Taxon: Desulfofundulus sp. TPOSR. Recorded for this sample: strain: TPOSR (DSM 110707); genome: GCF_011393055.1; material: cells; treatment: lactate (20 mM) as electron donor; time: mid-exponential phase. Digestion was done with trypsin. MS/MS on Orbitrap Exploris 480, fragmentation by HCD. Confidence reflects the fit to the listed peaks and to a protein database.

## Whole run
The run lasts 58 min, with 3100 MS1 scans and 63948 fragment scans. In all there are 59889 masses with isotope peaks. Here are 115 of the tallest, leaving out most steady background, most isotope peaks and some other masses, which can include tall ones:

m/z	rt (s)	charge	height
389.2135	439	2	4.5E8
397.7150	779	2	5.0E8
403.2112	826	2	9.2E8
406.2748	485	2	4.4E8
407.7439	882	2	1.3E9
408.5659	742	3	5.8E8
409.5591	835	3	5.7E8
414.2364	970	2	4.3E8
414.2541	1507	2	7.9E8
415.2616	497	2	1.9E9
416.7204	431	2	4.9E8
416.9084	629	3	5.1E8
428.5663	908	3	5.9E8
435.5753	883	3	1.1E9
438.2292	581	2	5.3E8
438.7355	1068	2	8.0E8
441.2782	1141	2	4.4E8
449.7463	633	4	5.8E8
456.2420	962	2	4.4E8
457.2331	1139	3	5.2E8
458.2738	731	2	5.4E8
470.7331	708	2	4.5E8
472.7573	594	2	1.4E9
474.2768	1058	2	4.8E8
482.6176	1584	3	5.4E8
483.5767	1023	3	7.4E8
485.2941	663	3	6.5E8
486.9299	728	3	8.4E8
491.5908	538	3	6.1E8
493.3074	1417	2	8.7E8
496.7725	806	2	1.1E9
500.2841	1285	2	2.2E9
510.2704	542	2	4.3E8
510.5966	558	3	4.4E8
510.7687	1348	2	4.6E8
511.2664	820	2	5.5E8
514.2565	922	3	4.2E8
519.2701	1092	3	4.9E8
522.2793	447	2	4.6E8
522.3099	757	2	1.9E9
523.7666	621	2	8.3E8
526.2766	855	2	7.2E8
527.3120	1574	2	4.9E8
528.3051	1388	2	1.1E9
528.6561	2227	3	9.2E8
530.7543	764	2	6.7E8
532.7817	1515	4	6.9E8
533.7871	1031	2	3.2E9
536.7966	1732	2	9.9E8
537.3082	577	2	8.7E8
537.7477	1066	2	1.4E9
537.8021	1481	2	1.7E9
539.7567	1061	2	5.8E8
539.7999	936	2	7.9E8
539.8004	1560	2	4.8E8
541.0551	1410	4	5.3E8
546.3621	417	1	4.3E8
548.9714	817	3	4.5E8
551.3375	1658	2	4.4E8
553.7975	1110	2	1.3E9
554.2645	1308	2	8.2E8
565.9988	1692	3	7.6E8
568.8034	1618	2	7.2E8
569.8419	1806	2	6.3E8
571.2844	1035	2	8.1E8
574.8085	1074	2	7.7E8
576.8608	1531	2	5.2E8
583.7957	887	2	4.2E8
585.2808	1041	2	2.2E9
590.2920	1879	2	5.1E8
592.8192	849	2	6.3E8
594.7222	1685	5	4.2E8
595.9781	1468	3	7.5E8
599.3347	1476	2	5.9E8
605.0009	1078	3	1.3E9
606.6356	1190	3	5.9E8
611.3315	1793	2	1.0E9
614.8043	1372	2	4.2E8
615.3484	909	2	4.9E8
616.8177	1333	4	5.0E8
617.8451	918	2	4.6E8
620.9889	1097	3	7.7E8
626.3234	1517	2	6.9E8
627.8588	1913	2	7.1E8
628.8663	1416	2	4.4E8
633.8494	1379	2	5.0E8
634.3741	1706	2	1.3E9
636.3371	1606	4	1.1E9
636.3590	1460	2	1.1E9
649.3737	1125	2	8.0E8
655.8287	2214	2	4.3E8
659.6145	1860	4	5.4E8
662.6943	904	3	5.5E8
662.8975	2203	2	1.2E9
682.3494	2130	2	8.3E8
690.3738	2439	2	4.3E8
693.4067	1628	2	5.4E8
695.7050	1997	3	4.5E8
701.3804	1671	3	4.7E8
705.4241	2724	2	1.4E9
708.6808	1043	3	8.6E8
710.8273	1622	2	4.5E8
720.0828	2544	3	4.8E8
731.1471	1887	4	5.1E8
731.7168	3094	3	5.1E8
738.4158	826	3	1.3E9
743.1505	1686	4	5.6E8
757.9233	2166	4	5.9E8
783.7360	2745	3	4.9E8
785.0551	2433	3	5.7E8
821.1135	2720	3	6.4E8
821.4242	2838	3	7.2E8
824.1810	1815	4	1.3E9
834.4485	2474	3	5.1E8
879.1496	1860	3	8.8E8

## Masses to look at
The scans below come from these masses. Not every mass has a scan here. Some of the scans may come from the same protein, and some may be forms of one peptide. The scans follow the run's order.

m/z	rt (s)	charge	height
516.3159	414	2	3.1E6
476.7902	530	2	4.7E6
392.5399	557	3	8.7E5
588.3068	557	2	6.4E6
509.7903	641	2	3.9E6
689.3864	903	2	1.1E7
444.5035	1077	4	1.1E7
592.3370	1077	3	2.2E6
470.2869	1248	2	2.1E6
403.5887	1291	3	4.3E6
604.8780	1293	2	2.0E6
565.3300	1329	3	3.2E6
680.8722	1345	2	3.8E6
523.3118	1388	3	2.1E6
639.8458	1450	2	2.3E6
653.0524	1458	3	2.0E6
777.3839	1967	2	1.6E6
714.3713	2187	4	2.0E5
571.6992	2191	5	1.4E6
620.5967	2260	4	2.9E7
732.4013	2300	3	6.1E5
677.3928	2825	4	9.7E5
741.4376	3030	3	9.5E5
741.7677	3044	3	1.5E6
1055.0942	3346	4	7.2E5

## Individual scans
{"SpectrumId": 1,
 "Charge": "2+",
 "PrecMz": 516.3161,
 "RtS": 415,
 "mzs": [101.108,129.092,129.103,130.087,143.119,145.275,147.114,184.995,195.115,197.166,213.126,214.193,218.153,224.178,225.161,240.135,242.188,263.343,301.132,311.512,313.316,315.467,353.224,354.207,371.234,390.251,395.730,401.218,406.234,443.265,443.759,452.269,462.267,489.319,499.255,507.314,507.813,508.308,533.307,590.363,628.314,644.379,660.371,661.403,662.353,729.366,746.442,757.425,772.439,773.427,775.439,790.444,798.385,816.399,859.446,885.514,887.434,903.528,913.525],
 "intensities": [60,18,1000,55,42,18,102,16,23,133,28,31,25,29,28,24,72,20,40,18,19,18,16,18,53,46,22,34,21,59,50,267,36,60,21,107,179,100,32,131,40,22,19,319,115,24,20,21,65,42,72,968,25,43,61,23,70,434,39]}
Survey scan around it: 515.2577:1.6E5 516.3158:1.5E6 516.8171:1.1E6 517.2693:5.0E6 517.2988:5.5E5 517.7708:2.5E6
Proposed peptide: KIEATVSRK (0.99)
Protein: Molybdopterin molybdenumtransferase (GFC01_00415, A0A6N7ILB3, Desulfofundulus thermobenzoicus)
Assigned peaks:
* 101.108 = a(1)+
* 129.103 = y(1)-H2O+
* 130.087 = y(1)-NH3+
* 147.114 = y(1)+
* 213.126 = b(4)-NH3++
* 214.193 = a(2)+
* 224.178 = b(2)-H2O+
* 225.161 = b(2)-NH3+
* 242.188 = b(2)+
* 353.224 = b(3)-H2O+
* 354.207 = b(3)-NH3+
* 371.234 = b(3)+
* 390.251 = y(3)+
* 395.730 = y(7)++
* 443.265 = b(8)++
* 443.759 = y(8)-NH3++
* 452.269 = y(8)++
* 489.319 = y(4)+
* 507.314 = parent-H2O++
* 507.813 = parent-NH3++
* 590.363 = y(5)+
* 644.379 = y(6)-NH3+
* 661.403 = y(6)+
* 772.439 = y(7)-H2O+
* 773.427 = y(7)-NH3+
* 790.444 = y(7)+
* 885.514 = b(8)+
* 903.528 = y(8)+

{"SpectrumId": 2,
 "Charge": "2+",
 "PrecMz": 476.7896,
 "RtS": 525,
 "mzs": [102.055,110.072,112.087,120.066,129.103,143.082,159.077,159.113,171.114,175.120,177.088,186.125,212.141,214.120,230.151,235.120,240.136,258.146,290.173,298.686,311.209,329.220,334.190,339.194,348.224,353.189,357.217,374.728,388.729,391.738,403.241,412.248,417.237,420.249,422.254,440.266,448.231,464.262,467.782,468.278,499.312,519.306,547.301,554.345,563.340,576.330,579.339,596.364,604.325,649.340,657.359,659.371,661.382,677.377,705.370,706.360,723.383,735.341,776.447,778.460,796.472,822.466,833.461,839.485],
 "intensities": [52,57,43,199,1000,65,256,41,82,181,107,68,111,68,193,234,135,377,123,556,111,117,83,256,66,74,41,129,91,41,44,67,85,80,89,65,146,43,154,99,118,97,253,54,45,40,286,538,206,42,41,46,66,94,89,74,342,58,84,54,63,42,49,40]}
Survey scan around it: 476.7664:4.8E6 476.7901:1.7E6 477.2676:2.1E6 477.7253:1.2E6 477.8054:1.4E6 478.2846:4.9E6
Proposed peptide: LGSVPPARR (0.99)
Protein: Molybdopterin molybdenumtransferase (GFC01_00415, A0A6N7ILB3, Desulfofundulus thermobenzoicus)
Assigned peaks:
* 112.087 = imm R-NH3
* 171.114 = b(2)+
* 175.120 = y(1)+
* 230.151 = a(3)+
* 240.136 = b(3)-H2O+
* 258.146 = b(3)+
* 290.173 = y(5)-NH3++
* 298.686 = y(5)++
* 329.220 = a(4)+
* 348.224 = y(6)++
* 357.217 = b(4)+
* 391.738 = y(7)++
* 420.249 = y(8)++
* 422.254 = internal-PPAR
* 467.782 = parent-H2O++
* 468.278 = parent-NH3++
* 499.312 = y(4)+
* 579.339 = y(5)-NH3+
* 596.364 = y(5)+
* 778.460 = b(8)+
* 822.466 = y(8)-NH3+
* 839.485 = y(8)+

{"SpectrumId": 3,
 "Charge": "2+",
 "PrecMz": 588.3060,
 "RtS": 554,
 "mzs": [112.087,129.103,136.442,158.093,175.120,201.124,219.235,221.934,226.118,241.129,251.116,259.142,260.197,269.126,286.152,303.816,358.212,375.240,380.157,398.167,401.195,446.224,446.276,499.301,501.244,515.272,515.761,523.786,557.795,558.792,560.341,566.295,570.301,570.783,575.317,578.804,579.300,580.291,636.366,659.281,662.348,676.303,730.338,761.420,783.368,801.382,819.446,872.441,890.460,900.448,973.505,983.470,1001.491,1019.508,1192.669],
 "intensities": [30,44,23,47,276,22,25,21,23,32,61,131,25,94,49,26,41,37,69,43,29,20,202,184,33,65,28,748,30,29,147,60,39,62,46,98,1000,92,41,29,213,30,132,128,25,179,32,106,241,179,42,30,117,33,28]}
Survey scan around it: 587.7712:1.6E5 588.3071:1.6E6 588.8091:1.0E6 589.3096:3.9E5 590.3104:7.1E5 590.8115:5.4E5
Proposed peptide: EREVSEAVTR (0.99)
Protein: DNA mismatch repair protein MutL (mutL, A0A1M6BMI6, Desulfofundulus thermosubterraneus)
Assigned peaks:
* 112.087 = imm R-NH3
* 158.093 = y(1)-NH3+
* 175.120 = y(1)+
* 201.124 = internal-VT
* 259.142 = y(2)-NH3+
* 269.126 = b(2)-NH3+
* 286.152 = b(2)+
* 358.212 = y(3)-NH3+
* 375.240 = y(3)+
* 398.167 = b(3)-NH3+
* 401.195 = b(7)++
* 446.276 = y(4)+
* 501.244 = b(9)++
* 515.272 = y(9)-NH3++
* 523.786 = y(9)++
* 575.317 = y(5)+
* 579.300 = parent-H2O++
* 662.348 = y(6)+
* 730.338 = b(6)+
* 761.420 = y(7)+
* 783.368 = b(7)-H2O+
* 801.382 = b(7)+
* 872.441 = y(8)-H2O+
* 890.460 = y(8)+
* 900.448 = b(8)+
* 973.505 = a(9)+
* 983.470 = b(9)-H2O+
* 1001.491 = b(9)+

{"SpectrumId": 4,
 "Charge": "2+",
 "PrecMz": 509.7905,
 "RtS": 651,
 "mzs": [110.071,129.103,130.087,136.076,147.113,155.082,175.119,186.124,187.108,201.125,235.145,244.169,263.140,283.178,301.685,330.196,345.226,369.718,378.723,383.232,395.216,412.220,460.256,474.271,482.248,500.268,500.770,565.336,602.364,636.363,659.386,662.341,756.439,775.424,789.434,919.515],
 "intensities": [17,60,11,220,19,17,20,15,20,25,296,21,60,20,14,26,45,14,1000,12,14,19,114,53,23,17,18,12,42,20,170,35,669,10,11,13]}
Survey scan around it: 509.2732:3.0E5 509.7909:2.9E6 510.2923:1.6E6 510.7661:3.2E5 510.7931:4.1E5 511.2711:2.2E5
Proposed peptide: VYPGKEGIR (0.99)
Protein: Uncharacterized conserved protein YloU, alkaline shock protein (Asp23) family (SAMN02745219_01778, A0A1M6GLQ6, Desulfofundulus thermosubterraneus)
Assigned peaks:
* 136.076 = imm Y
* 155.082 = internal-PG
* 175.119 = y(1)+
* 186.124 = internal-GK
* 235.145 = a(2)+
* 263.140 = b(2)+
* 283.178 = internal-PGK
* 301.685 = y(5)++
* 330.196 = y(6)++
* 345.226 = y(3)+
* 369.718 = y(7)-H2O++
* 378.723 = y(7)++
* 412.220 = internal-PGKE
* 460.256 = y(8)++
* 474.271 = y(4)+
* 602.364 = y(5)+
* 659.386 = y(6)+
* 756.439 = y(7)+

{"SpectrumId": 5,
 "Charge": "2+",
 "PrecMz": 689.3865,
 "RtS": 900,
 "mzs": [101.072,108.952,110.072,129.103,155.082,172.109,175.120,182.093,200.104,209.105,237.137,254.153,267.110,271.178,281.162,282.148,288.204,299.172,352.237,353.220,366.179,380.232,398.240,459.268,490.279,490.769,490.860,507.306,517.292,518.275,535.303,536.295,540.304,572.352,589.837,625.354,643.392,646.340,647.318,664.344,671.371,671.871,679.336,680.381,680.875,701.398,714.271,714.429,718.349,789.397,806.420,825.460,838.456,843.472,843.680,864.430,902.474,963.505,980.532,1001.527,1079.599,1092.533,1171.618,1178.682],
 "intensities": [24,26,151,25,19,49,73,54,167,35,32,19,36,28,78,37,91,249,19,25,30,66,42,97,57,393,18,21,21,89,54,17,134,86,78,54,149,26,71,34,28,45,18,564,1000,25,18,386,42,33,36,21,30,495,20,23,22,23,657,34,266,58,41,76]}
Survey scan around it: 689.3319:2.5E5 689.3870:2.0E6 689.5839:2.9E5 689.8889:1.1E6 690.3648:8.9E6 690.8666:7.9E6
Proposed peptide: QAVVHEAALGQVR (0.99)
Protein: Uncharacterized conserved protein YloU, alkaline shock protein (Asp23) family (SAMN02745219_01778, A0A1M6GLQ6, Desulfofundulus thermosubterraneus)
Assigned peaks:
* 101.072 = a(1)+
* 110.072 = imm H
* 172.109 = a(2)+
* 175.120 = y(1)+
* 182.093 = b(2)-H2O+
* 200.104 = b(2)+
* 237.137 = internal-VH
* 267.110 = internal-HE
* 271.178 = a(3)+
* 281.162 = b(3)-H2O+
* 282.148 = b(3)-NH3+
* 299.172 = b(3)+
* 366.179 = internal-VHE
* 380.232 = b(4)-H2O+
* 398.240 = b(4)+
* 459.268 = y(4)+
* 490.769 = y(9)++
* 507.306 = a(5)+
* 517.292 = b(5)-H2O+
* 518.275 = b(5)-NH3+
* 535.303 = b(5)+
* 540.304 = y(10)++
* 572.352 = y(5)+
* 589.837 = y(11)++
* 625.354 = y(12)++
* 643.392 = y(6)+
* 647.318 = b(6)-NH3+
* 664.344 = b(6)+
* 680.381 = parent-H2O++
* 680.875 = parent-NH3++
* 714.429 = y(7)+
* 718.349 = b(7)-NH3+
* 789.397 = b(8)-NH3+
* 806.420 = b(8)+
* 825.460 = y(8)-H2O+
* 843.472 = y(8)+
* 902.474 = b(9)-NH3+
* 963.505 = y(9)-NH3+
* 980.532 = y(9)+
* 1079.599 = y(10)+
Likely co-fragmented peptide: HAGLYHGAAVDIR (2+, m/z 690.37): b(2)+ 209.105, y(2)+ 288.204, b(6)+ 679.336, y(7)+ 701.398, y(8)+ 838.456, y(9)+ 1001.527, b(11)+ 1092.533

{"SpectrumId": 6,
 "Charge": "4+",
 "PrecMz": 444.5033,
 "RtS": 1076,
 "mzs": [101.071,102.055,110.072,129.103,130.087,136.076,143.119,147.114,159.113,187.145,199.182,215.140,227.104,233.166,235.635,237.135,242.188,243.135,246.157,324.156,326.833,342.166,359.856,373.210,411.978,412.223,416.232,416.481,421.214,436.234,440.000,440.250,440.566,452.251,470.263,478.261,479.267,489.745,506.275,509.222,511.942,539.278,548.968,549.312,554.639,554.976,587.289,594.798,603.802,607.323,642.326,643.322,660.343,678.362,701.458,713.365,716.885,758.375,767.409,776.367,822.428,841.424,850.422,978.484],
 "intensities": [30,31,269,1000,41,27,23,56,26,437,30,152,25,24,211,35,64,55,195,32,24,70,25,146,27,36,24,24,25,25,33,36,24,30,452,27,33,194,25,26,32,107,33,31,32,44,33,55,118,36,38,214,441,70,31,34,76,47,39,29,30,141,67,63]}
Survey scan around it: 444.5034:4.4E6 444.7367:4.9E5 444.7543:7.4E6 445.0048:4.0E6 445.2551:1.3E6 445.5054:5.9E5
Proposed peptide: LKTLLEVHYAHPPEK (0.99)
Protein: C-di-GMP-binding flagellar brake protein YcgR, contains PilZNR and PilZ domains (SAMN02745219_01566, A0A1M6FVL4, Desulfofundulus thermosubterraneus)
Assigned peaks:
* 102.055 = imm E
* 110.072 = imm H
* 129.103 = y(1)-H2O+
* 130.087 = y(1)-NH3+
* 136.076 = imm Y
* 147.114 = y(1)+
* 187.145 = internal-TL-CO
* 215.140 = internal-TL
* 227.104 = internal-PE
* 235.635 = y(4)++
* 237.135 = internal-VH
* 242.188 = b(2)+
* 243.135 = internal-LE
* 324.156 = internal-PPE
* 326.833 = y(8)+++
* 359.856 = y(9)+++
* 373.210 = y(3)+
* 416.232 = y(14)++++
* 416.481 = y(14)++++ iso1
* 421.214 = y(7)++
* 440.000 = parent-H2O++++
* 440.250 = parent-NH3++++
* 440.566 = y(11)+++
* 452.251 = y(4)-H2O+
* 470.263 = y(4)+
* 478.261 = y(12)+++
* 479.267 = internal-LEVH
* 489.745 = y(8)++
* 511.942 = y(13)+++
* 539.278 = y(9)++
* 554.639 = y(14)+++
* 554.976 = y(14)+++ iso1
* 594.798 = y(10)-H2O++
* 603.802 = y(10)++
* 607.323 = y(5)+
* 660.343 = y(11)++
* 678.362 = y(6)+
* 716.885 = y(12)++
* 767.409 = y(13)++
* 841.424 = y(7)+
* 978.484 = y(8)+

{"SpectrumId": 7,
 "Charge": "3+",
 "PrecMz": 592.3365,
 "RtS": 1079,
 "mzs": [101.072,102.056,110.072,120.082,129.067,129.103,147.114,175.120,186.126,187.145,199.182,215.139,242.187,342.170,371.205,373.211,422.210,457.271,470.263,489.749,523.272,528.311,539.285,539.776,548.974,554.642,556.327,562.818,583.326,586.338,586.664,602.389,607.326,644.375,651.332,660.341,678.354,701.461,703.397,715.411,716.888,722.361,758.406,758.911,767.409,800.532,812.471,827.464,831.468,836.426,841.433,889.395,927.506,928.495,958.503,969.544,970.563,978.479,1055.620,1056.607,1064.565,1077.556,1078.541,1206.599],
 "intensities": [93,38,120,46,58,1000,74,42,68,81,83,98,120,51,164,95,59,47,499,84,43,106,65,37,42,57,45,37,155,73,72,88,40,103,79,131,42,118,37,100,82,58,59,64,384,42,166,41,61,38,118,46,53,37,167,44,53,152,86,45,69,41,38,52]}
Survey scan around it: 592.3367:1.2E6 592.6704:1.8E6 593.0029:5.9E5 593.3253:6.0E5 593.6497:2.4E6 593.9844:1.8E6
The same neutral mass as scan 6, in a different charge state and at about the same time. Shared peaks include that scan's y(7)+, y(8)+, y(8)++, y(9)++, y(11)++, y(12)++, y(13)++ and y(14)+++.
Proposed peptide: LKTLLEVHYAHPPEK (0.99)
Protein: C-di-GMP-binding flagellar brake protein YcgR, contains PilZNR and PilZ domains (SAMN02745219_01566, A0A1M6FVL4, Desulfofundulus thermosubterraneus)
Assigned peaks:
* 102.056 = imm E
* 110.072 = imm H
* 129.103 = y(1)-H2O+
* 147.114 = y(1)+
* 242.187 = b(2)+
* 373.211 = y(3)+
* 457.271 = internal-TLLE
* 470.263 = y(4)+
* 489.749 = y(8)++
* 539.285 = y(9)++
* 554.642 = y(14)+++
* 586.338 = parent-H2O+++
* 586.664 = parent-NH3+++
* 607.326 = y(5)+
* 644.375 = b(11)-H2O++
* 651.332 = y(11)-H2O++
* 660.341 = y(11)++
* 678.354 = y(6)+
* 716.888 = y(12)++
* 758.406 = y(13)-H2O++
* 758.911 = y(13)-NH3++
* 767.409 = y(13)++
* 831.468 = y(14)++
* 841.433 = y(7)+
* 978.479 = y(8)+
* 1077.556 = y(9)+
* 1206.599 = y(10)+

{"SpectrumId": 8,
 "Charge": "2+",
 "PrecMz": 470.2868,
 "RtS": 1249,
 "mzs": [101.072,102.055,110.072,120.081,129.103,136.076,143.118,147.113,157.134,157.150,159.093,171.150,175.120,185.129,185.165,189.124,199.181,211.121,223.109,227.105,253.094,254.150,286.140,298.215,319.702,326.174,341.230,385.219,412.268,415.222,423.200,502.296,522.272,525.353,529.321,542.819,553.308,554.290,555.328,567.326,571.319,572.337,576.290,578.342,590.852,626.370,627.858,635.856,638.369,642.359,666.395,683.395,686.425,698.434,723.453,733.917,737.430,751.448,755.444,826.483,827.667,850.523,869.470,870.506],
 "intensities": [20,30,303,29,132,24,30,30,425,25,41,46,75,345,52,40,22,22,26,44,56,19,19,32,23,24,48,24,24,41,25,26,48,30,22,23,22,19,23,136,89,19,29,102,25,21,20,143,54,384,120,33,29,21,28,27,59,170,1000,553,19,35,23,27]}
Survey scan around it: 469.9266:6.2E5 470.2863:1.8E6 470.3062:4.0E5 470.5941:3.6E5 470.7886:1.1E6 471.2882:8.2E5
Proposed peptide: LALARPEVA (0.99)
Protein: DNA mismatch repair protein MutL (mutL, A0A1M6BMI6, Desulfofundulus thermosubterraneus)
Assigned peaks:
* 102.055 = imm E
* 157.134 = a(2)+
* 185.129 = b(2)+
* 189.124 = y(2)+
* 227.105 = internal-PE
* 298.215 = b(3)+
* 326.174 = internal-PEV
* 341.230 = internal-LAR
* 412.268 = internal-ALAR
* 415.222 = y(4)+
* 525.353 = b(5)+
* 553.308 = y(5)-H2O+
* 554.290 = y(5)-NH3+
* 571.319 = y(5)+
* 642.359 = y(6)+
* 723.453 = a(7)+
* 737.430 = y(7)-H2O+
* 751.448 = b(7)+
* 755.444 = y(7)+
* 826.483 = y(8)+
* 850.523 = b(8)+

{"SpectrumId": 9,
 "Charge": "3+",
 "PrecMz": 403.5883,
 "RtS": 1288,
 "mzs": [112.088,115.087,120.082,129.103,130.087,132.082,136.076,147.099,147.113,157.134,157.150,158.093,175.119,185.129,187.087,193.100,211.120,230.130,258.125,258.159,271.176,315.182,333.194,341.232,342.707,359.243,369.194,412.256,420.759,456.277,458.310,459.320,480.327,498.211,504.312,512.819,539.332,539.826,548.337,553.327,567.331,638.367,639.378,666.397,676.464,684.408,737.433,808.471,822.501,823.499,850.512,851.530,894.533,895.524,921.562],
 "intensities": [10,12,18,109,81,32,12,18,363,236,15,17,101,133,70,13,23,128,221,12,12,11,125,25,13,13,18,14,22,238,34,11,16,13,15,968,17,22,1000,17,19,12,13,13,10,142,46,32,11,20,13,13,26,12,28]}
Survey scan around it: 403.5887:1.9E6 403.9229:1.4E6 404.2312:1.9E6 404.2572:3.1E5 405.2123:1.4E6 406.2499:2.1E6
Compared with scan 8, this peptide measures about 269.18 Da heavier. Shared peaks include that scan's b(2)+ and b(8)+. Moved by the same mass: scan 8's y(2)+ to 458.310 (y(4)+ here), y(4)+ to 684.408 (y(6)+ here).
Proposed peptide: LALARPEVAIR (0.99)
Protein: DNA mismatch repair protein MutL (mutL, A0A1M6BMI6, Desulfofundulus thermosubterraneus)
Assigned peaks:
* 112.088 = imm R-NH3
* 157.134 = a(2)+
* 158.093 = y(1)-NH3+
* 175.119 = y(1)+
* 185.129 = b(2)+
* 271.176 = y(2)-NH3+
* 341.232 = y(3)-H2O+
* 342.707 = y(6)++
* 359.243 = y(3)+
* 420.759 = y(7)++
* 456.277 = y(8)++
* 458.310 = y(4)+
* 512.819 = y(9)++
* 539.332 = y(10)-H2O++
* 539.826 = y(10)-NH3++
* 548.337 = y(10)++
* 666.397 = y(6)-H2O+
* 684.408 = y(6)+
* 822.501 = y(7)-H2O+
* 850.512 = b(8)+
* 921.562 = b(9)+

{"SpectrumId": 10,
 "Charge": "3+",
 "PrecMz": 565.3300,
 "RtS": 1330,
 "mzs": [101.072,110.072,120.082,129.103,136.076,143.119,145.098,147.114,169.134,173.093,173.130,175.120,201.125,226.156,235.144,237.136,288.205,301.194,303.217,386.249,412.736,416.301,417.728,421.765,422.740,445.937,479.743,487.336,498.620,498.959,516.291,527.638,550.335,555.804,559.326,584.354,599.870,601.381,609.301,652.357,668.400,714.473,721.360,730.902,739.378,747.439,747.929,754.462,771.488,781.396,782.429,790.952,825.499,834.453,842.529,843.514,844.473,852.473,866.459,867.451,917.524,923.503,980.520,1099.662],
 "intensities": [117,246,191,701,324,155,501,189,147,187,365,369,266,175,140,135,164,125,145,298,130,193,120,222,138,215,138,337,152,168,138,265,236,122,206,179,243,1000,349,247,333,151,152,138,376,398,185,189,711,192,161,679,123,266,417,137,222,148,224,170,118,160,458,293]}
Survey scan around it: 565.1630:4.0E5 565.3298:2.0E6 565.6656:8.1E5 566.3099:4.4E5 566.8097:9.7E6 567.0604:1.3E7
Proposed peptide: LSSAHVGSLAGLNALKR (0.99)
Protein: Molybdopterin molybdenumtransferase (GFC01_00415, A0A6N7ILB3, Desulfofundulus thermobenzoicus)
Assigned peaks:
* 110.072 = imm H
* 173.130 = a(2)+
* 175.120 = y(1)+
* 201.125 = b(2)+
* 237.136 = internal-HV
* 301.194 = y(5)++
* 303.217 = y(2)+
* 386.249 = y(7)++
* 416.301 = y(3)+
* 417.728 = b(9)-H2O++
* 421.765 = y(8)++
* 487.336 = y(4)+
* 527.638 = y(16)+++
* 550.335 = y(11)++
* 559.326 = parent-H2O+++
* 584.354 = y(5)-NH3+
* 599.870 = y(12)++
* 601.381 = y(5)+
* 668.400 = y(13)++
* 714.473 = y(6)+
* 721.360 = b(8)-H2O+
* 739.378 = b(8)+
* 747.439 = y(15)++
* 754.462 = y(7)-NH3+
* 771.488 = y(7)+
* 782.429 = y(16)-NH3++
* 790.952 = y(16)++
* 825.499 = y(8)-NH3+
* 834.453 = b(9)-H2O+
* 842.529 = y(8)+
* 852.473 = b(9)+
* 923.503 = b(10)+
* 980.520 = b(11)+
* 1099.662 = y(11)+

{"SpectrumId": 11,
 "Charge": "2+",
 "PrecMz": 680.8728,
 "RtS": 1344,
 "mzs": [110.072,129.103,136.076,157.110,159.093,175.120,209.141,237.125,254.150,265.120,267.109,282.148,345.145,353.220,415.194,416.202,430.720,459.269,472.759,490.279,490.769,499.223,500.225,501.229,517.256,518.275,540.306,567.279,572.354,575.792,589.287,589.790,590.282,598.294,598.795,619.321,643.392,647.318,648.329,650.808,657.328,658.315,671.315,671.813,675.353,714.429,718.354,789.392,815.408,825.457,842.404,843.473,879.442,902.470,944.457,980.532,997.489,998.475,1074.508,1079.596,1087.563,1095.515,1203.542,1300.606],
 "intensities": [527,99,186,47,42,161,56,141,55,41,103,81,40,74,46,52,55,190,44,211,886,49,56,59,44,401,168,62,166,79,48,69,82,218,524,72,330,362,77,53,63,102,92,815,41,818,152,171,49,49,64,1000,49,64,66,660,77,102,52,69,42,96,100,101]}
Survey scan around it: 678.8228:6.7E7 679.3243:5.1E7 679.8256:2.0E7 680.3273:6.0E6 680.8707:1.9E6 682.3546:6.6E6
Compared with scan 5, the neutral mass is about 17.03 Da lighter. The peaks in common include that scan's y(5)+, y(6)+, y(7)+, y(8)+, y(9)+, y(9)++, y(10)+ and y(10)++. Shifted by that mass: scan 5's b(3)+ to 282.148, b(5)+ to 518.275, b(6)+ to 647.318, b(8)+ to 789.392.
Proposed peptide: [-17.0265]-QAVVHEAALGQVR (0.99)
Protein: Uncharacterized conserved protein YloU, alkaline shock protein (Asp23) family (SAMN02745219_01778, A0A1M6GLQ6, Desulfofundulus thermosubterraneus)
Assigned peaks:
* 110.072 = imm H
* 157.110 = y(1)-H2O+
* 175.120 = y(1)+
* 254.150 = a(3)+
* 265.120 = b(3)-NH3+
* 267.109 = internal-HE
* 282.148 = b(3)+
* 459.269 = y(4)+
* 490.279 = a(5)+
* 490.769 = y(9)++
* 518.275 = b(5)+
* 540.306 = y(10)++
* 572.354 = y(5)+
* 619.321 = a(6)+
* 643.392 = y(6)+
* 647.318 = b(6)+
* 714.429 = y(7)+
* 718.354 = b(7)+
* 789.392 = b(8)+
* 825.457 = y(8)-H2O+
* 843.473 = y(8)+
* 902.470 = b(9)+
* 980.532 = y(9)+
* 1079.596 = y(10)+
* 1087.563 = b(11)+

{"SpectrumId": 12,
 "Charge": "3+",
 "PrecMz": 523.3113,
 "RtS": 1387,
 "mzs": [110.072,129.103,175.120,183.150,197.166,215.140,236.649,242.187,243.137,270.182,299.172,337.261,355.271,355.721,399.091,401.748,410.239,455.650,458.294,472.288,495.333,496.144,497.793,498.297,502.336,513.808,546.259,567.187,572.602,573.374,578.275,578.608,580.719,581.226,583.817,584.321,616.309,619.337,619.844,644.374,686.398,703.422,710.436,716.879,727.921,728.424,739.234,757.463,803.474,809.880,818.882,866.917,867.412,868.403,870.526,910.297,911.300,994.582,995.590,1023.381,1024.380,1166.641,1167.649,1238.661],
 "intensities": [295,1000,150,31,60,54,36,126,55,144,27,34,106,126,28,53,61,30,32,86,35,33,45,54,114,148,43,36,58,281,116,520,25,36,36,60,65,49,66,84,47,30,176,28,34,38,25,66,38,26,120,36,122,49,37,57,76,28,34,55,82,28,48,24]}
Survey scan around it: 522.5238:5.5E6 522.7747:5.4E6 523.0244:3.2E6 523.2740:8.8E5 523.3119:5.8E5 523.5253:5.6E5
Proposed peptide: LGQVGDKIIATPISR (0.90)
Protein: Molybdopterin molybdenumtransferase (GFC01_00415, A0A6N7ILB3, Desulfofundulus thermobenzoicus)
Assigned peaks:
* 175.120 = y(1)+
* 236.649 = y(4)++
* 299.172 = b(3)+
* 472.288 = y(4)+
* 498.297 = b(10)++
* 644.374 = y(6)+
* 727.921 = y(14)++
* 728.424 = y(14)++ iso1
* 757.463 = y(7)+
* 995.590 = b(10)+

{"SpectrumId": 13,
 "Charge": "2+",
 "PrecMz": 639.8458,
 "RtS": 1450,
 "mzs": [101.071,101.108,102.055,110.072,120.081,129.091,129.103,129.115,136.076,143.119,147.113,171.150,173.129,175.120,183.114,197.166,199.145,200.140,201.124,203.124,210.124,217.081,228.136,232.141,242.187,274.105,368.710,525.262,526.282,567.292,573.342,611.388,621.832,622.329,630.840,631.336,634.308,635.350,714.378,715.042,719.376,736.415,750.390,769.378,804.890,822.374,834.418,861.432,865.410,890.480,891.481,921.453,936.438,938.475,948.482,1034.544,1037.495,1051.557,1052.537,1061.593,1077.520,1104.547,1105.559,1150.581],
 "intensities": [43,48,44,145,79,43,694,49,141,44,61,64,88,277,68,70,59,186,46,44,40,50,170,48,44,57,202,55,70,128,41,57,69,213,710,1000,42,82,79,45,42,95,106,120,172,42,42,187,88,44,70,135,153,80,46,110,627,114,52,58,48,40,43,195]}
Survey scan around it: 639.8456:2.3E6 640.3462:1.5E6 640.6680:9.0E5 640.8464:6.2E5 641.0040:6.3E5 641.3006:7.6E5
Proposed peptide: KITADDFEALR (0.90)
Protein: a variant or close relative of Molybdopterin molybdenumtransferase (GFC01_00415, A0A6N7ILB3, Desulfofundulus thermobenzoicus)
Assigned peaks:
* 101.108 = a(1)+
* 102.055 = imm E
* 120.081 = imm F
* 129.115 = imm R
* 175.120 = y(1)+
* 242.187 = b(2)+
* 630.840 = parent-H2O++
* 631.336 = parent-NH3++
* 635.350 = y(5)+
* 750.390 = y(6)+
* 865.410 = y(7)+
* 936.438 = y(8)+
* 1037.495 = y(9)+
* 1150.581 = y(10)+

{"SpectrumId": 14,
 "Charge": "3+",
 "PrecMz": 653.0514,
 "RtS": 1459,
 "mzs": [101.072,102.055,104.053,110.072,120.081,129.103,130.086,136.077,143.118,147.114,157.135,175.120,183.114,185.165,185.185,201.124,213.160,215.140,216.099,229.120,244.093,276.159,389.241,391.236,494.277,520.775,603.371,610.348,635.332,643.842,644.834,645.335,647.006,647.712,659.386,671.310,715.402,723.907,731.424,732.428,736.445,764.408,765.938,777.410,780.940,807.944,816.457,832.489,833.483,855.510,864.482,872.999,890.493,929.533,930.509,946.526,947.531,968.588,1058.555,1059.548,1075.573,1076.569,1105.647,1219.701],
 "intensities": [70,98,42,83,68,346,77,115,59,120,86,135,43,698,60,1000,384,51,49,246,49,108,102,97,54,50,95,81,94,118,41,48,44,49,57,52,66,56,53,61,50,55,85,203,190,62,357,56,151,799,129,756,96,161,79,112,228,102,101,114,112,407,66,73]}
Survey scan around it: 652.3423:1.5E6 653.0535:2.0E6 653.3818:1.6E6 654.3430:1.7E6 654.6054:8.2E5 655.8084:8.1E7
Proposed peptide: VILANQVNHIPVLNKER (0.99)
Protein: CBS domain-containing protein (SAMN02745219_00562, A0A1M6C1F6, Desulfofundulus thermosubterraneus)
Assigned peaks:
* 101.072 = imm Q
* 102.055 = imm E
* 110.072 = imm H
* 175.120 = y(1)+
* 185.165 = a(2)+
* 213.160 = b(2)+
* 610.348 = y(10)++
* 659.386 = y(5)+
* 715.402 = y(12)-NH3++
* 723.907 = y(12)++
* 780.940 = y(13)++
* 807.944 = y(14)-NH3++
* 816.457 = y(14)++
* 855.510 = y(7)+
* 864.482 = y(15)-NH3++
* 872.999 = y(15)++
* 929.533 = y(16)++
* 968.588 = y(8)+
* 1105.647 = y(9)+
* 1219.701 = y(10)+

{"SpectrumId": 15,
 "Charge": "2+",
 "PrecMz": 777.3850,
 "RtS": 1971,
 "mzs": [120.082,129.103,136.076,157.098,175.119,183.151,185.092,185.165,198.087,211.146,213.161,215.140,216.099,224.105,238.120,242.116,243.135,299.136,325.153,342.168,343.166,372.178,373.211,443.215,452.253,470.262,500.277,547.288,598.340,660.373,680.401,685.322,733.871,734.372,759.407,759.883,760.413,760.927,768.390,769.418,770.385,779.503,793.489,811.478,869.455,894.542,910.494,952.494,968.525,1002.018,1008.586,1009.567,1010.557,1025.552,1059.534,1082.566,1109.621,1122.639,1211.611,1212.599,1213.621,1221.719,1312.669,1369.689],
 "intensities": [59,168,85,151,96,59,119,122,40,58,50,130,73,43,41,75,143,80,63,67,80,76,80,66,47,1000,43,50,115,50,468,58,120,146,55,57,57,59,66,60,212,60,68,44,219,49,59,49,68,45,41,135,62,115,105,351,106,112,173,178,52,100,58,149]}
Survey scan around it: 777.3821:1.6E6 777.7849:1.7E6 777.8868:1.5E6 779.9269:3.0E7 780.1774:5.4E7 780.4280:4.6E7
Proposed peptide: no reliable match

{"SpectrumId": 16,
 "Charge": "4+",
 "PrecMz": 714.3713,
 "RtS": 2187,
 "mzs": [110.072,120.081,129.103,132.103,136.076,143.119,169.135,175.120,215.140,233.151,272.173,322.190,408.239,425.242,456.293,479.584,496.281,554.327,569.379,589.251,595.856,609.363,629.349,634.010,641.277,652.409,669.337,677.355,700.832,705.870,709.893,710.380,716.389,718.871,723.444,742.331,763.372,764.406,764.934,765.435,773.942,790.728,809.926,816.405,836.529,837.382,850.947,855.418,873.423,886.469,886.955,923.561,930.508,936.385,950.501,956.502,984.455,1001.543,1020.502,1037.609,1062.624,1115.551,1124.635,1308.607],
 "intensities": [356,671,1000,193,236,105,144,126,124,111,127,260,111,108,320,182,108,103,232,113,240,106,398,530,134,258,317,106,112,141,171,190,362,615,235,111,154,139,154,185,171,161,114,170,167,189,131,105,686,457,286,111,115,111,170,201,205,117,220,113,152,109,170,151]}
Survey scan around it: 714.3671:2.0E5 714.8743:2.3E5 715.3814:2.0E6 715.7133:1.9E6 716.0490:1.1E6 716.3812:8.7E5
Proposed peptide: EGERDWYASTIQDIKGGELHIALPR (0.90)
Protein: C-di-GMP-binding flagellar brake protein YcgR, contains PilZNR and PilZ domains (SAMN02745219_01566, A0A1M6FVL4, Desulfofundulus thermosubterraneus)
Assigned peaks:
* 110.072 = imm H
* 136.076 = imm Y
* 175.120 = y(1)+
* 272.173 = y(2)+
* 322.190 = internal-HIA
* 456.293 = y(4)+
* 569.379 = y(5)+
* 589.251 = b(10)-H2O++
* 595.856 = y(11)++
* 652.409 = y(12)++
* 764.934 = y(14)-H2O++
* 765.435 = y(14)-NH3++
* 773.942 = y(14)++
* 936.385 = b(7)+
* 1062.624 = y(10)+
* 1308.607 = b(11)+

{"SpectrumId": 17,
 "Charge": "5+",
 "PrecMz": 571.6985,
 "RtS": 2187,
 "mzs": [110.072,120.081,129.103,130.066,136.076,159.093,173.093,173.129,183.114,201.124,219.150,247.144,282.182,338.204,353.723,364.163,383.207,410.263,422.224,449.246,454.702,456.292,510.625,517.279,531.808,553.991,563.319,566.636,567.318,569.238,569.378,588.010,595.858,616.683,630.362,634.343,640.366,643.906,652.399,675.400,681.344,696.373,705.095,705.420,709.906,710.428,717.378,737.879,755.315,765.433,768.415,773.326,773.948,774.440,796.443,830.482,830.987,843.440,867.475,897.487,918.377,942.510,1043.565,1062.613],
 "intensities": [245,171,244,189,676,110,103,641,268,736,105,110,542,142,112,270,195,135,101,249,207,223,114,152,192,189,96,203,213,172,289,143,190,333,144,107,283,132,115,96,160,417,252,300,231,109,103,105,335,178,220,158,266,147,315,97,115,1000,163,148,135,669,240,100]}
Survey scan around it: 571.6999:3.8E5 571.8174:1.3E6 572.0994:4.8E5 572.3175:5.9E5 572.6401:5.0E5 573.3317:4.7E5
The same neutral mass as scan 16, at another charge and at about the same time. The peaks in common include that scan's y(4)+, y(5)+, y(10)+, y(11)++, y(12)++ and y(14)++.
Proposed peptide: EGERDWYASTIQDIKGGELHIALPR (0.99)
Protein: C-di-GMP-binding flagellar brake protein YcgR, contains PilZNR and PilZ domains (SAMN02745219_01566, A0A1M6FVL4, Desulfofundulus thermosubterraneus)
Assigned peaks:
* 110.072 = imm H
* 136.076 = imm Y
* 159.093 = imm W
* 282.182 = internal-ALP
* 353.723 = y(6)++
* 410.263 = y(7)++
* 456.292 = y(4)+
* 531.808 = y(10)++
* 553.991 = y(15)+++
* 569.238 = b(5)-H2O+
* 569.378 = y(5)+
* 595.858 = y(11)++
* 616.683 = y(17)+++
* 640.366 = y(18)+++
* 652.399 = y(12)++
* 709.906 = y(13)++
* 755.315 = b(6)-H2O+
* 765.433 = y(14)-NH3++
* 773.326 = b(6)+
* 773.948 = y(14)++
* 830.482 = y(15)++
* 830.987 = y(15)++ iso1
* 918.377 = b(7)-H2O+
* 1062.613 = y(10)+

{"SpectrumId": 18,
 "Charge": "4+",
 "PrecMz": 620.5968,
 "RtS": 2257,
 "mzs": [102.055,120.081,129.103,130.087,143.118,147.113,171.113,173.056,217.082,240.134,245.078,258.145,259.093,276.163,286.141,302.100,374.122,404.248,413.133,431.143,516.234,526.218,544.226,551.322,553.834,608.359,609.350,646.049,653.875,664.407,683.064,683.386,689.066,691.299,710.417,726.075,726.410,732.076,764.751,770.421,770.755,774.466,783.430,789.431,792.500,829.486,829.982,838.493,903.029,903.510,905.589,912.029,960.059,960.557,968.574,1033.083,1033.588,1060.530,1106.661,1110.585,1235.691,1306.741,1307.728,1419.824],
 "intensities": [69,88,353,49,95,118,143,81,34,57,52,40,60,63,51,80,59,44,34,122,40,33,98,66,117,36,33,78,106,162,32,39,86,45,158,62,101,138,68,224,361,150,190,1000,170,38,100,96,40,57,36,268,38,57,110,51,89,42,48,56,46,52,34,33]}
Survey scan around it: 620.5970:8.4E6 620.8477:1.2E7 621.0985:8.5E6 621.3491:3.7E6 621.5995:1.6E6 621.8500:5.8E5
Proposed peptide: none found

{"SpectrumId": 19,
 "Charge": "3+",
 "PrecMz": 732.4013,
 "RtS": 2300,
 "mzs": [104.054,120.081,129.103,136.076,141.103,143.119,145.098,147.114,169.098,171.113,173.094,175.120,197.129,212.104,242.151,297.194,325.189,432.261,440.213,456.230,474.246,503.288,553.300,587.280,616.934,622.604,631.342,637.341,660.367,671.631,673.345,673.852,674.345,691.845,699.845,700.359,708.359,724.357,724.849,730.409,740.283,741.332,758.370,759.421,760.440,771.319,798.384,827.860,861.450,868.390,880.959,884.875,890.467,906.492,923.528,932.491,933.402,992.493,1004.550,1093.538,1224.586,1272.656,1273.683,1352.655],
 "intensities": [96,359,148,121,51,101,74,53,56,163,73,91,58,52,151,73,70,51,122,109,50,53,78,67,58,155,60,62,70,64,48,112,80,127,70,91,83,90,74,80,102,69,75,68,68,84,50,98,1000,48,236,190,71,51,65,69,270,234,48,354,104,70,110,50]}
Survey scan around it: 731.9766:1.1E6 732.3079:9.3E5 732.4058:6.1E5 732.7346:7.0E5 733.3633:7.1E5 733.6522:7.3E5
Proposed peptide: VAVTPDINIPATAAMVQEQVK (0.90)
Protein: Uncharacterized conserved protein YloU, alkaline shock protein (Asp23) family (SAMN02745219_01778, A0A1M6GLQ6, Desulfofundulus thermosubterraneus)
Assigned peaks:
* 104.054 = imm M
* 129.103 = y(1)-H2O+
* 143.119 = a(2)+
* 147.114 = y(1)+
* 171.113 = b(2)+
* 325.189 = internal-NIP
* 440.213 = internal-PDIN
* 503.288 = y(4)+
* 553.300 = internal-PDINI
* 631.342 = y(5)+
* 730.409 = y(6)+
* 861.450 = y(7)+
* 906.492 = b(9)-NH3+
* 923.528 = b(9)+
* 932.491 = y(8)+
* 1272.656 = y(12)+
Likely co-fragmented peptide: LGAMTMPEFLEAR (2+, m/z 733.36): y(1)+ 175.120, b(3)+ 242.151, y(8)+ 992.493, y(9)+ 1093.538, y(10)+ 1224.586

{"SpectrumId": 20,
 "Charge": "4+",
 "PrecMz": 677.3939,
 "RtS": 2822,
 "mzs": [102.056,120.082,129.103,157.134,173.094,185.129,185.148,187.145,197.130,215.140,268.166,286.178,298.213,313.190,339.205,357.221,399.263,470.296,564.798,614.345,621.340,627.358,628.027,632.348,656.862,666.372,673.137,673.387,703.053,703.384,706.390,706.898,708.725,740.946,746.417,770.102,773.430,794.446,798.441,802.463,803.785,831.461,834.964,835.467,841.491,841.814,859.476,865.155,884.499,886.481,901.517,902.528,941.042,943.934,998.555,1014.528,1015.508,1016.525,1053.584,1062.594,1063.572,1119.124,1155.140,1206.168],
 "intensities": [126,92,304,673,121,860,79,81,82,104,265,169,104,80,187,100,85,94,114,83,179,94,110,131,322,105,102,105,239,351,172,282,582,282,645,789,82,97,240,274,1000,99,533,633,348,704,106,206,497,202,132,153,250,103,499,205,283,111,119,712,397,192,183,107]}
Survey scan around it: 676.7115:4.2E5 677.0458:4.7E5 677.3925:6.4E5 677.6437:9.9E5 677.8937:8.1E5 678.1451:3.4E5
Proposed peptide: IALTAIQDLVEKVALAQNGVREAGAR (0.90)
Protein: Uncharacterized conserved protein YloU, alkaline shock protein (Asp23) family (SAMN02745219_01778, A0A1M6GLQ6, Desulfofundulus thermosubterraneus)
Assigned peaks:
* 102.056 = imm E
* 157.134 = a(2)+
* 173.094 = internal-TA
* 185.129 = b(2)+
* 187.145 = internal-LT-CO
* 197.130 = internal-LT-H2O
* 215.140 = internal-LT
* 268.166 = internal-ALT-H2O
* 286.178 = internal-ALT
* 298.213 = b(3)+
* 313.190 = internal-AIQ
* 399.263 = b(4)+
* 470.296 = b(5)+
* 564.798 = y(11)++
* 621.340 = y(12)++
* 656.862 = y(13)++
* 673.137 = parent-NH3++++
* 673.387 = parent-NH3++++ iso1
* 706.390 = y(14)++
* 706.898 = y(14)++ iso1
* 708.725 = y(20)+++
* 746.417 = y(21)+++
* 770.102 = y(22)+++
* 803.785 = y(23)+++
* 834.964 = y(16)++
* 835.467 = y(16)++ iso1
* 865.155 = y(25)+++
* 884.499 = y(17)++
* 941.042 = y(18)++
* 998.555 = y(19)++
* 1053.584 = y(20)-H2O++
* 1062.594 = y(20)++
* 1119.124 = y(21)++

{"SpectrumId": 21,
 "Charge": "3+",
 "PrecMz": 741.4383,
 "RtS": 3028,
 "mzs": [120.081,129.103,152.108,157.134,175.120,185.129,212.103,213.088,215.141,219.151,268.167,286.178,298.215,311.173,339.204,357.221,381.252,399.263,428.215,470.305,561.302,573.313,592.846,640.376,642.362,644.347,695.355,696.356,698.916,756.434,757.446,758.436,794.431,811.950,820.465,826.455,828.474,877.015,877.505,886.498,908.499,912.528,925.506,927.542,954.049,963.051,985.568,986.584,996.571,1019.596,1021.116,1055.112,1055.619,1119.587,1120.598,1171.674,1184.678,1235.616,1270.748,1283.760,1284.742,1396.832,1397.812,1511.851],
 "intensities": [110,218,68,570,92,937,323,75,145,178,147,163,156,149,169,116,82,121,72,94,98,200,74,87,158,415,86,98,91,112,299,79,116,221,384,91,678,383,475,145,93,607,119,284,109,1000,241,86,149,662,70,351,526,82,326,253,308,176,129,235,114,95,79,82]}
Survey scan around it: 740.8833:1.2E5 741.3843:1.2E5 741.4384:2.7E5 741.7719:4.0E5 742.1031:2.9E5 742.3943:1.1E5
Compared with scan 20, the neutral mass is about 484.25 Da lighter. Shared peaks include scan 20's b(2)+, b(3)+, b(4)+ and b(5)+. Moved by the same mass, divided by the ion's charge: that scan's y(16)++ to 592.846 (y(11)++ here), y(18)++ to 698.916 (y(13)++ here), y(19)++ to 756.434 (y(14)++ here), y(20)++ to 820.465 (y(15)++ here), y(21)++ to 877.015 (y(16)++ here).
Proposed peptide: IALTAIQDLVEKVALAQNGVR (0.99)
Protein: Uncharacterized conserved protein YloU, alkaline shock protein (Asp23) family (SAMN02745219_01778, A0A1M6GLQ6, Desulfofundulus thermosubterraneus)
Assigned peaks:
* 157.134 = a(2)+
* 175.120 = y(1)+
* 185.129 = b(2)+
* 215.141 = internal-LT
* 268.167 = internal-ALT-H2O
* 286.178 = internal-ALT
* 298.215 = b(3)+
* 381.252 = b(4)-H2O+
* 399.263 = b(4)+
* 428.215 = internal-AIQD
* 470.305 = b(5)+
* 573.313 = y(5)+
* 592.846 = y(11)++
* 644.347 = y(6)+
* 698.916 = y(13)++
* 756.434 = y(14)++
* 757.446 = y(7)+
* 811.950 = y(15)-NH3++
* 820.465 = y(15)++
* 828.474 = y(8)+
* 877.015 = y(16)++
* 912.528 = y(17)++
* 927.542 = y(9)+
* 954.049 = y(18)-H2O++
* 963.051 = y(18)++
* 1019.596 = y(19)++
* 1055.112 = y(20)++
* 1055.619 = y(20)++ iso1
* 1184.678 = y(11)+
* 1283.760 = y(12)+
* 1396.832 = y(13)+
* 1511.851 = y(14)+

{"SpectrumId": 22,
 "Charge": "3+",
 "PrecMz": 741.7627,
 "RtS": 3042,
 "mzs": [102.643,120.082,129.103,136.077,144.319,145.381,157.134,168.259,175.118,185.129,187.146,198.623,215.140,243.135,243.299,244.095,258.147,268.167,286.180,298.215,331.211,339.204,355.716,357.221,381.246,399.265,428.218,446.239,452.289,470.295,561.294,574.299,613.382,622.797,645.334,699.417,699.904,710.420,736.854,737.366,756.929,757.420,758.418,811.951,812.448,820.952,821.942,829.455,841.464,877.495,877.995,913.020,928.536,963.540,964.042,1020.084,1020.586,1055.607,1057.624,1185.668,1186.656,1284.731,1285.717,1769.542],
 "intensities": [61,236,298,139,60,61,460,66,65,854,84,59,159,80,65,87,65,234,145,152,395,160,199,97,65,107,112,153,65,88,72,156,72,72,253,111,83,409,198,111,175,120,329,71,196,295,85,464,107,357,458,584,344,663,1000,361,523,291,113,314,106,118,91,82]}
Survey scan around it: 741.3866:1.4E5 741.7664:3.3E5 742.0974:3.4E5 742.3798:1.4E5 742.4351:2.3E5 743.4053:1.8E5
Relative to scan 21, this peptide measures about 0.97 Da heavier. Shared peaks include scan 21's b(2)+, b(3)+, b(4)+, b(5)+ and y(1)+. Moved by the same mass: that scan's y(5)+ to 574.299, y(6)+ to 645.334, y(7)+ to 758.418, y(8)+ to 829.455, y(9)+ to 928.536.
Proposed peptide: IALTAIQDLVEKVALAQN[+0.9840]GVR (0.99)
Protein: Uncharacterized conserved protein YloU, alkaline shock protein (Asp23) family (SAMN02745219_01778, A0A1M6GLQ6, Desulfofundulus thermosubterraneus)
Assigned peaks:
* 157.134 = a(2)+
* 175.118 = y(1)+
* 185.129 = b(2)+
* 187.146 = internal-LT-CO
* 215.140 = internal-LT
* 244.095 = internal-QD
* 258.147 = internal-EK
* 268.167 = internal-ALT-H2O
* 286.180 = internal-ALT
* 298.215 = b(3)+
* 331.211 = y(3)+
* 381.246 = b(4)-H2O+
* 399.265 = b(4)+
* 428.218 = internal-AIQD
* 446.239 = y(4)+
* 452.289 = b(5)-H2O+
* 470.295 = b(5)+
* 574.299 = y(5)+
* 645.334 = y(6)+
* 699.417 = y(13)++
* 756.929 = y(14)++
* 758.418 = y(7)+
* 811.951 = y(15)-H2O++
* 812.448 = y(15)-NH3++
* 820.952 = y(15)++
* 829.455 = y(8)+
* 877.495 = y(16)++
* 877.995 = y(16)++ iso1
* 913.020 = y(17)++
* 928.536 = y(9)+
* 963.540 = y(18)++
* 964.042 = y(18)++ iso1
* 1020.084 = y(19)++
* 1020.586 = y(19)++ iso1
* 1055.607 = y(20)++
* 1185.668 = y(11)+
* 1284.731 = y(12)+

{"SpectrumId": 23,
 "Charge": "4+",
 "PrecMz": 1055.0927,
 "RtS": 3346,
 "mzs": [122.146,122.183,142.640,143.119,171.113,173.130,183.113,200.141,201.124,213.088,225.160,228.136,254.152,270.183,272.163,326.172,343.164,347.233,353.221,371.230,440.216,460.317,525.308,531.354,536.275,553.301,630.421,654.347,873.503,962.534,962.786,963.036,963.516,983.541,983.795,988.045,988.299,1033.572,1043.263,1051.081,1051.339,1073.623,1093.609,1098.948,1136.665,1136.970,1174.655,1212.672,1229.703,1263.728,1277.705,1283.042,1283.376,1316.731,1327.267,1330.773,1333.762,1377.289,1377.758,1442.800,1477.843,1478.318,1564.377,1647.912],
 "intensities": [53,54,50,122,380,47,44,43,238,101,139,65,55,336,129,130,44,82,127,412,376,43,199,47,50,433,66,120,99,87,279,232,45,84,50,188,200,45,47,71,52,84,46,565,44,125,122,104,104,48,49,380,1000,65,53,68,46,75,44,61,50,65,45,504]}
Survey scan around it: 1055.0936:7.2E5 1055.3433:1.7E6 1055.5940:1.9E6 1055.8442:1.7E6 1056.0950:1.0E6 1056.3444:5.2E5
Proposed peptide: VAVTPDINIPATAAMVQEQVKNRVLEVTGVTVQDVAITVK (0.90)
Protein: Uncharacterized conserved protein YloU, alkaline shock protein (Asp23) family (SAMN02745219_01778, A0A1M6GLQ6, Desulfofundulus thermosubterraneus)
Assigned peaks:
* 143.119 = a(2)+
* 171.113 = b(2)+
* 173.130 = internal-VT-CO
* 183.113 = internal-VT-H2O
* 200.141 = internal-IN-CO
* 201.124 = internal-VT
* 213.088 = internal-PD
* 228.136 = internal-IN
* 254.152 = internal-AVT-H2O
* 270.183 = b(3)+
* 272.163 = internal-AVT
* 326.172 = internal-PDI
* 343.164 = internal-DIN
* 347.233 = y(3)+
* 353.221 = b(4)-H2O+
* 371.230 = b(4)+
* 440.216 = internal-PDIN
* 460.317 = y(4)+
* 531.354 = y(5)+
* 553.301 = internal-PDINI
* 630.421 = y(6)+
* 873.503 = y(8)+
* 1073.623 = y(10)+
* 1098.948 = y(31)+++
* 1174.655 = y(33)+++
* 1212.672 = y(12)-NH3+
* 1229.703 = y(12)+
* 1283.042 = y(36)+++
* 1283.376 = y(36)+++ iso1
* 1316.731 = y(37)+++
* 1327.267 = y(24)++
* 1330.773 = y(13)+
* 1477.843 = y(27)++
* 1647.912 = y(31)++

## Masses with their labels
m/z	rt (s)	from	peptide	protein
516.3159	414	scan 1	KIEATVSRK	Molybdopterin molybdenumtransferase (A0A6N7ILB3)
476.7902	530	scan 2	LGSVPPARR	Molybdopterin molybdenumtransferase (A0A6N7ILB3)
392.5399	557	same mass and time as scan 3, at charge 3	EREVSEAVTR	mutL
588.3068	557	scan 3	EREVSEAVTR	mutL
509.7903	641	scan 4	VYPGKEGIR	Uncharacterized conserved protein YloU, alkaline shock protein (Asp23) family (A0A1M6GLQ6)
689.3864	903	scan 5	QAVVHEAALGQVR	Uncharacterized conserved protein YloU, alkaline shock protein (Asp23) family (A0A1M6GLQ6)
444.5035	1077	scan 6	LKTLLEVHYAHPPEK	C-di-GMP-binding flagellar brake protein YcgR, contains PilZNR and PilZ domains (A0A1M6FVL4)
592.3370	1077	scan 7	LKTLLEVHYAHPPEK	C-di-GMP-binding flagellar brake protein YcgR, contains PilZNR and PilZ domains (A0A1M6FVL4)
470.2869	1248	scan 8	LALARPEVA	mutL
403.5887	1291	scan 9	LALARPEVAIR	mutL
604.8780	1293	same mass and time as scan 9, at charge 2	LALARPEVAIR	mutL
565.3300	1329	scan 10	LSSAHVGSLAGLNALKR	Molybdopterin molybdenumtransferase (A0A6N7ILB3)
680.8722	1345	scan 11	[-17.0265]-QAVVHEAALGQVR	Uncharacterized conserved protein YloU, alkaline shock protein (Asp23) family (A0A1M6GLQ6)
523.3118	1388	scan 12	LGQVGDKIIATPISR	Molybdopterin molybdenumtransferase (A0A6N7ILB3)
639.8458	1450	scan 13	KITADDFEALR	a variant or close relative of Molybdopterin molybdenumtransferase (A0A6N7ILB3)
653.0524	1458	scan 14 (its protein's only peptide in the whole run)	VILANQVNHIPVLNKER	CBS domain-containing protein (A0A1M6C1F6) (rests on one peptide)
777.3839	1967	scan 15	no label	-
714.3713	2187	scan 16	EGERDWYASTIQDIKGGELHIALPR	C-di-GMP-binding flagellar brake protein YcgR, contains PilZNR and PilZ domains (A0A1M6FVL4)
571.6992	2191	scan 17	EGERDWYASTIQDIKGGELHIALPR	C-di-GMP-binding flagellar brake protein YcgR, contains PilZNR and PilZ domains (A0A1M6FVL4)
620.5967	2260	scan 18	no label	-
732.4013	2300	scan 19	VAVTPDINIPATAAMVQEQVK	Uncharacterized conserved protein YloU, alkaline shock protein (Asp23) family (A0A1M6GLQ6)
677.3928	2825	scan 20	IALTAIQDLVEKVALAQNGVREAGAR	Uncharacterized conserved protein YloU, alkaline shock protein (Asp23) family (A0A1M6GLQ6)
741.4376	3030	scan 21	IALTAIQDLVEKVALAQNGVR	Uncharacterized conserved protein YloU, alkaline shock protein (Asp23) family (A0A1M6GLQ6)
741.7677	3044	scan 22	IALTAIQDLVEKVALAQN[+0.9840]GVR	Uncharacterized conserved protein YloU, alkaline shock protein (Asp23) family (A0A1M6GLQ6)
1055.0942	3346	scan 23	VAVTPDINIPATAAMVQEQVKNRVLEVTGVTVQDVAITVK	Uncharacterized conserved protein YloU, alkaline shock protein (Asp23) family (A0A1M6GLQ6)

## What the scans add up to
- Scans 1, 2, 10, 12 and 13: 5 peptides of Molybdopterin molybdenumtransferase (GFC01_00415, A0A6N7ILB3, Desulfofundulus thermobenzoicus) or of its close relatives.
- Scans 3, 8 and 9: 3 peptides of DNA mismatch repair protein MutL (mutL, A0A1M6BMI6, Desulfofundulus thermosubterraneus). These scans cover residues 178-188 and 312-321 of its 591 residues.
- Scans 4, 5, 11, 19, 20, 21, 22 and 23: 6 peptides of Uncharacterized conserved protein YloU, alkaline shock protein (Asp23) family (SAMN02745219_01778, A0A1M6GLQ6, Desulfofundulus thermosubterraneus). These scans cover residues 75-122 and 127-166 of its 176 residues.
- Scans 6, 7, 16 and 17: 2 peptides of C-di-GMP-binding flagellar brake protein YcgR, contains PilZNR and PilZ domains (SAMN02745219_01566, A0A1M6FVL4, Desulfofundulus thermosubterraneus). These scans cover residues 16-40 and 101-115 of its 214 residues.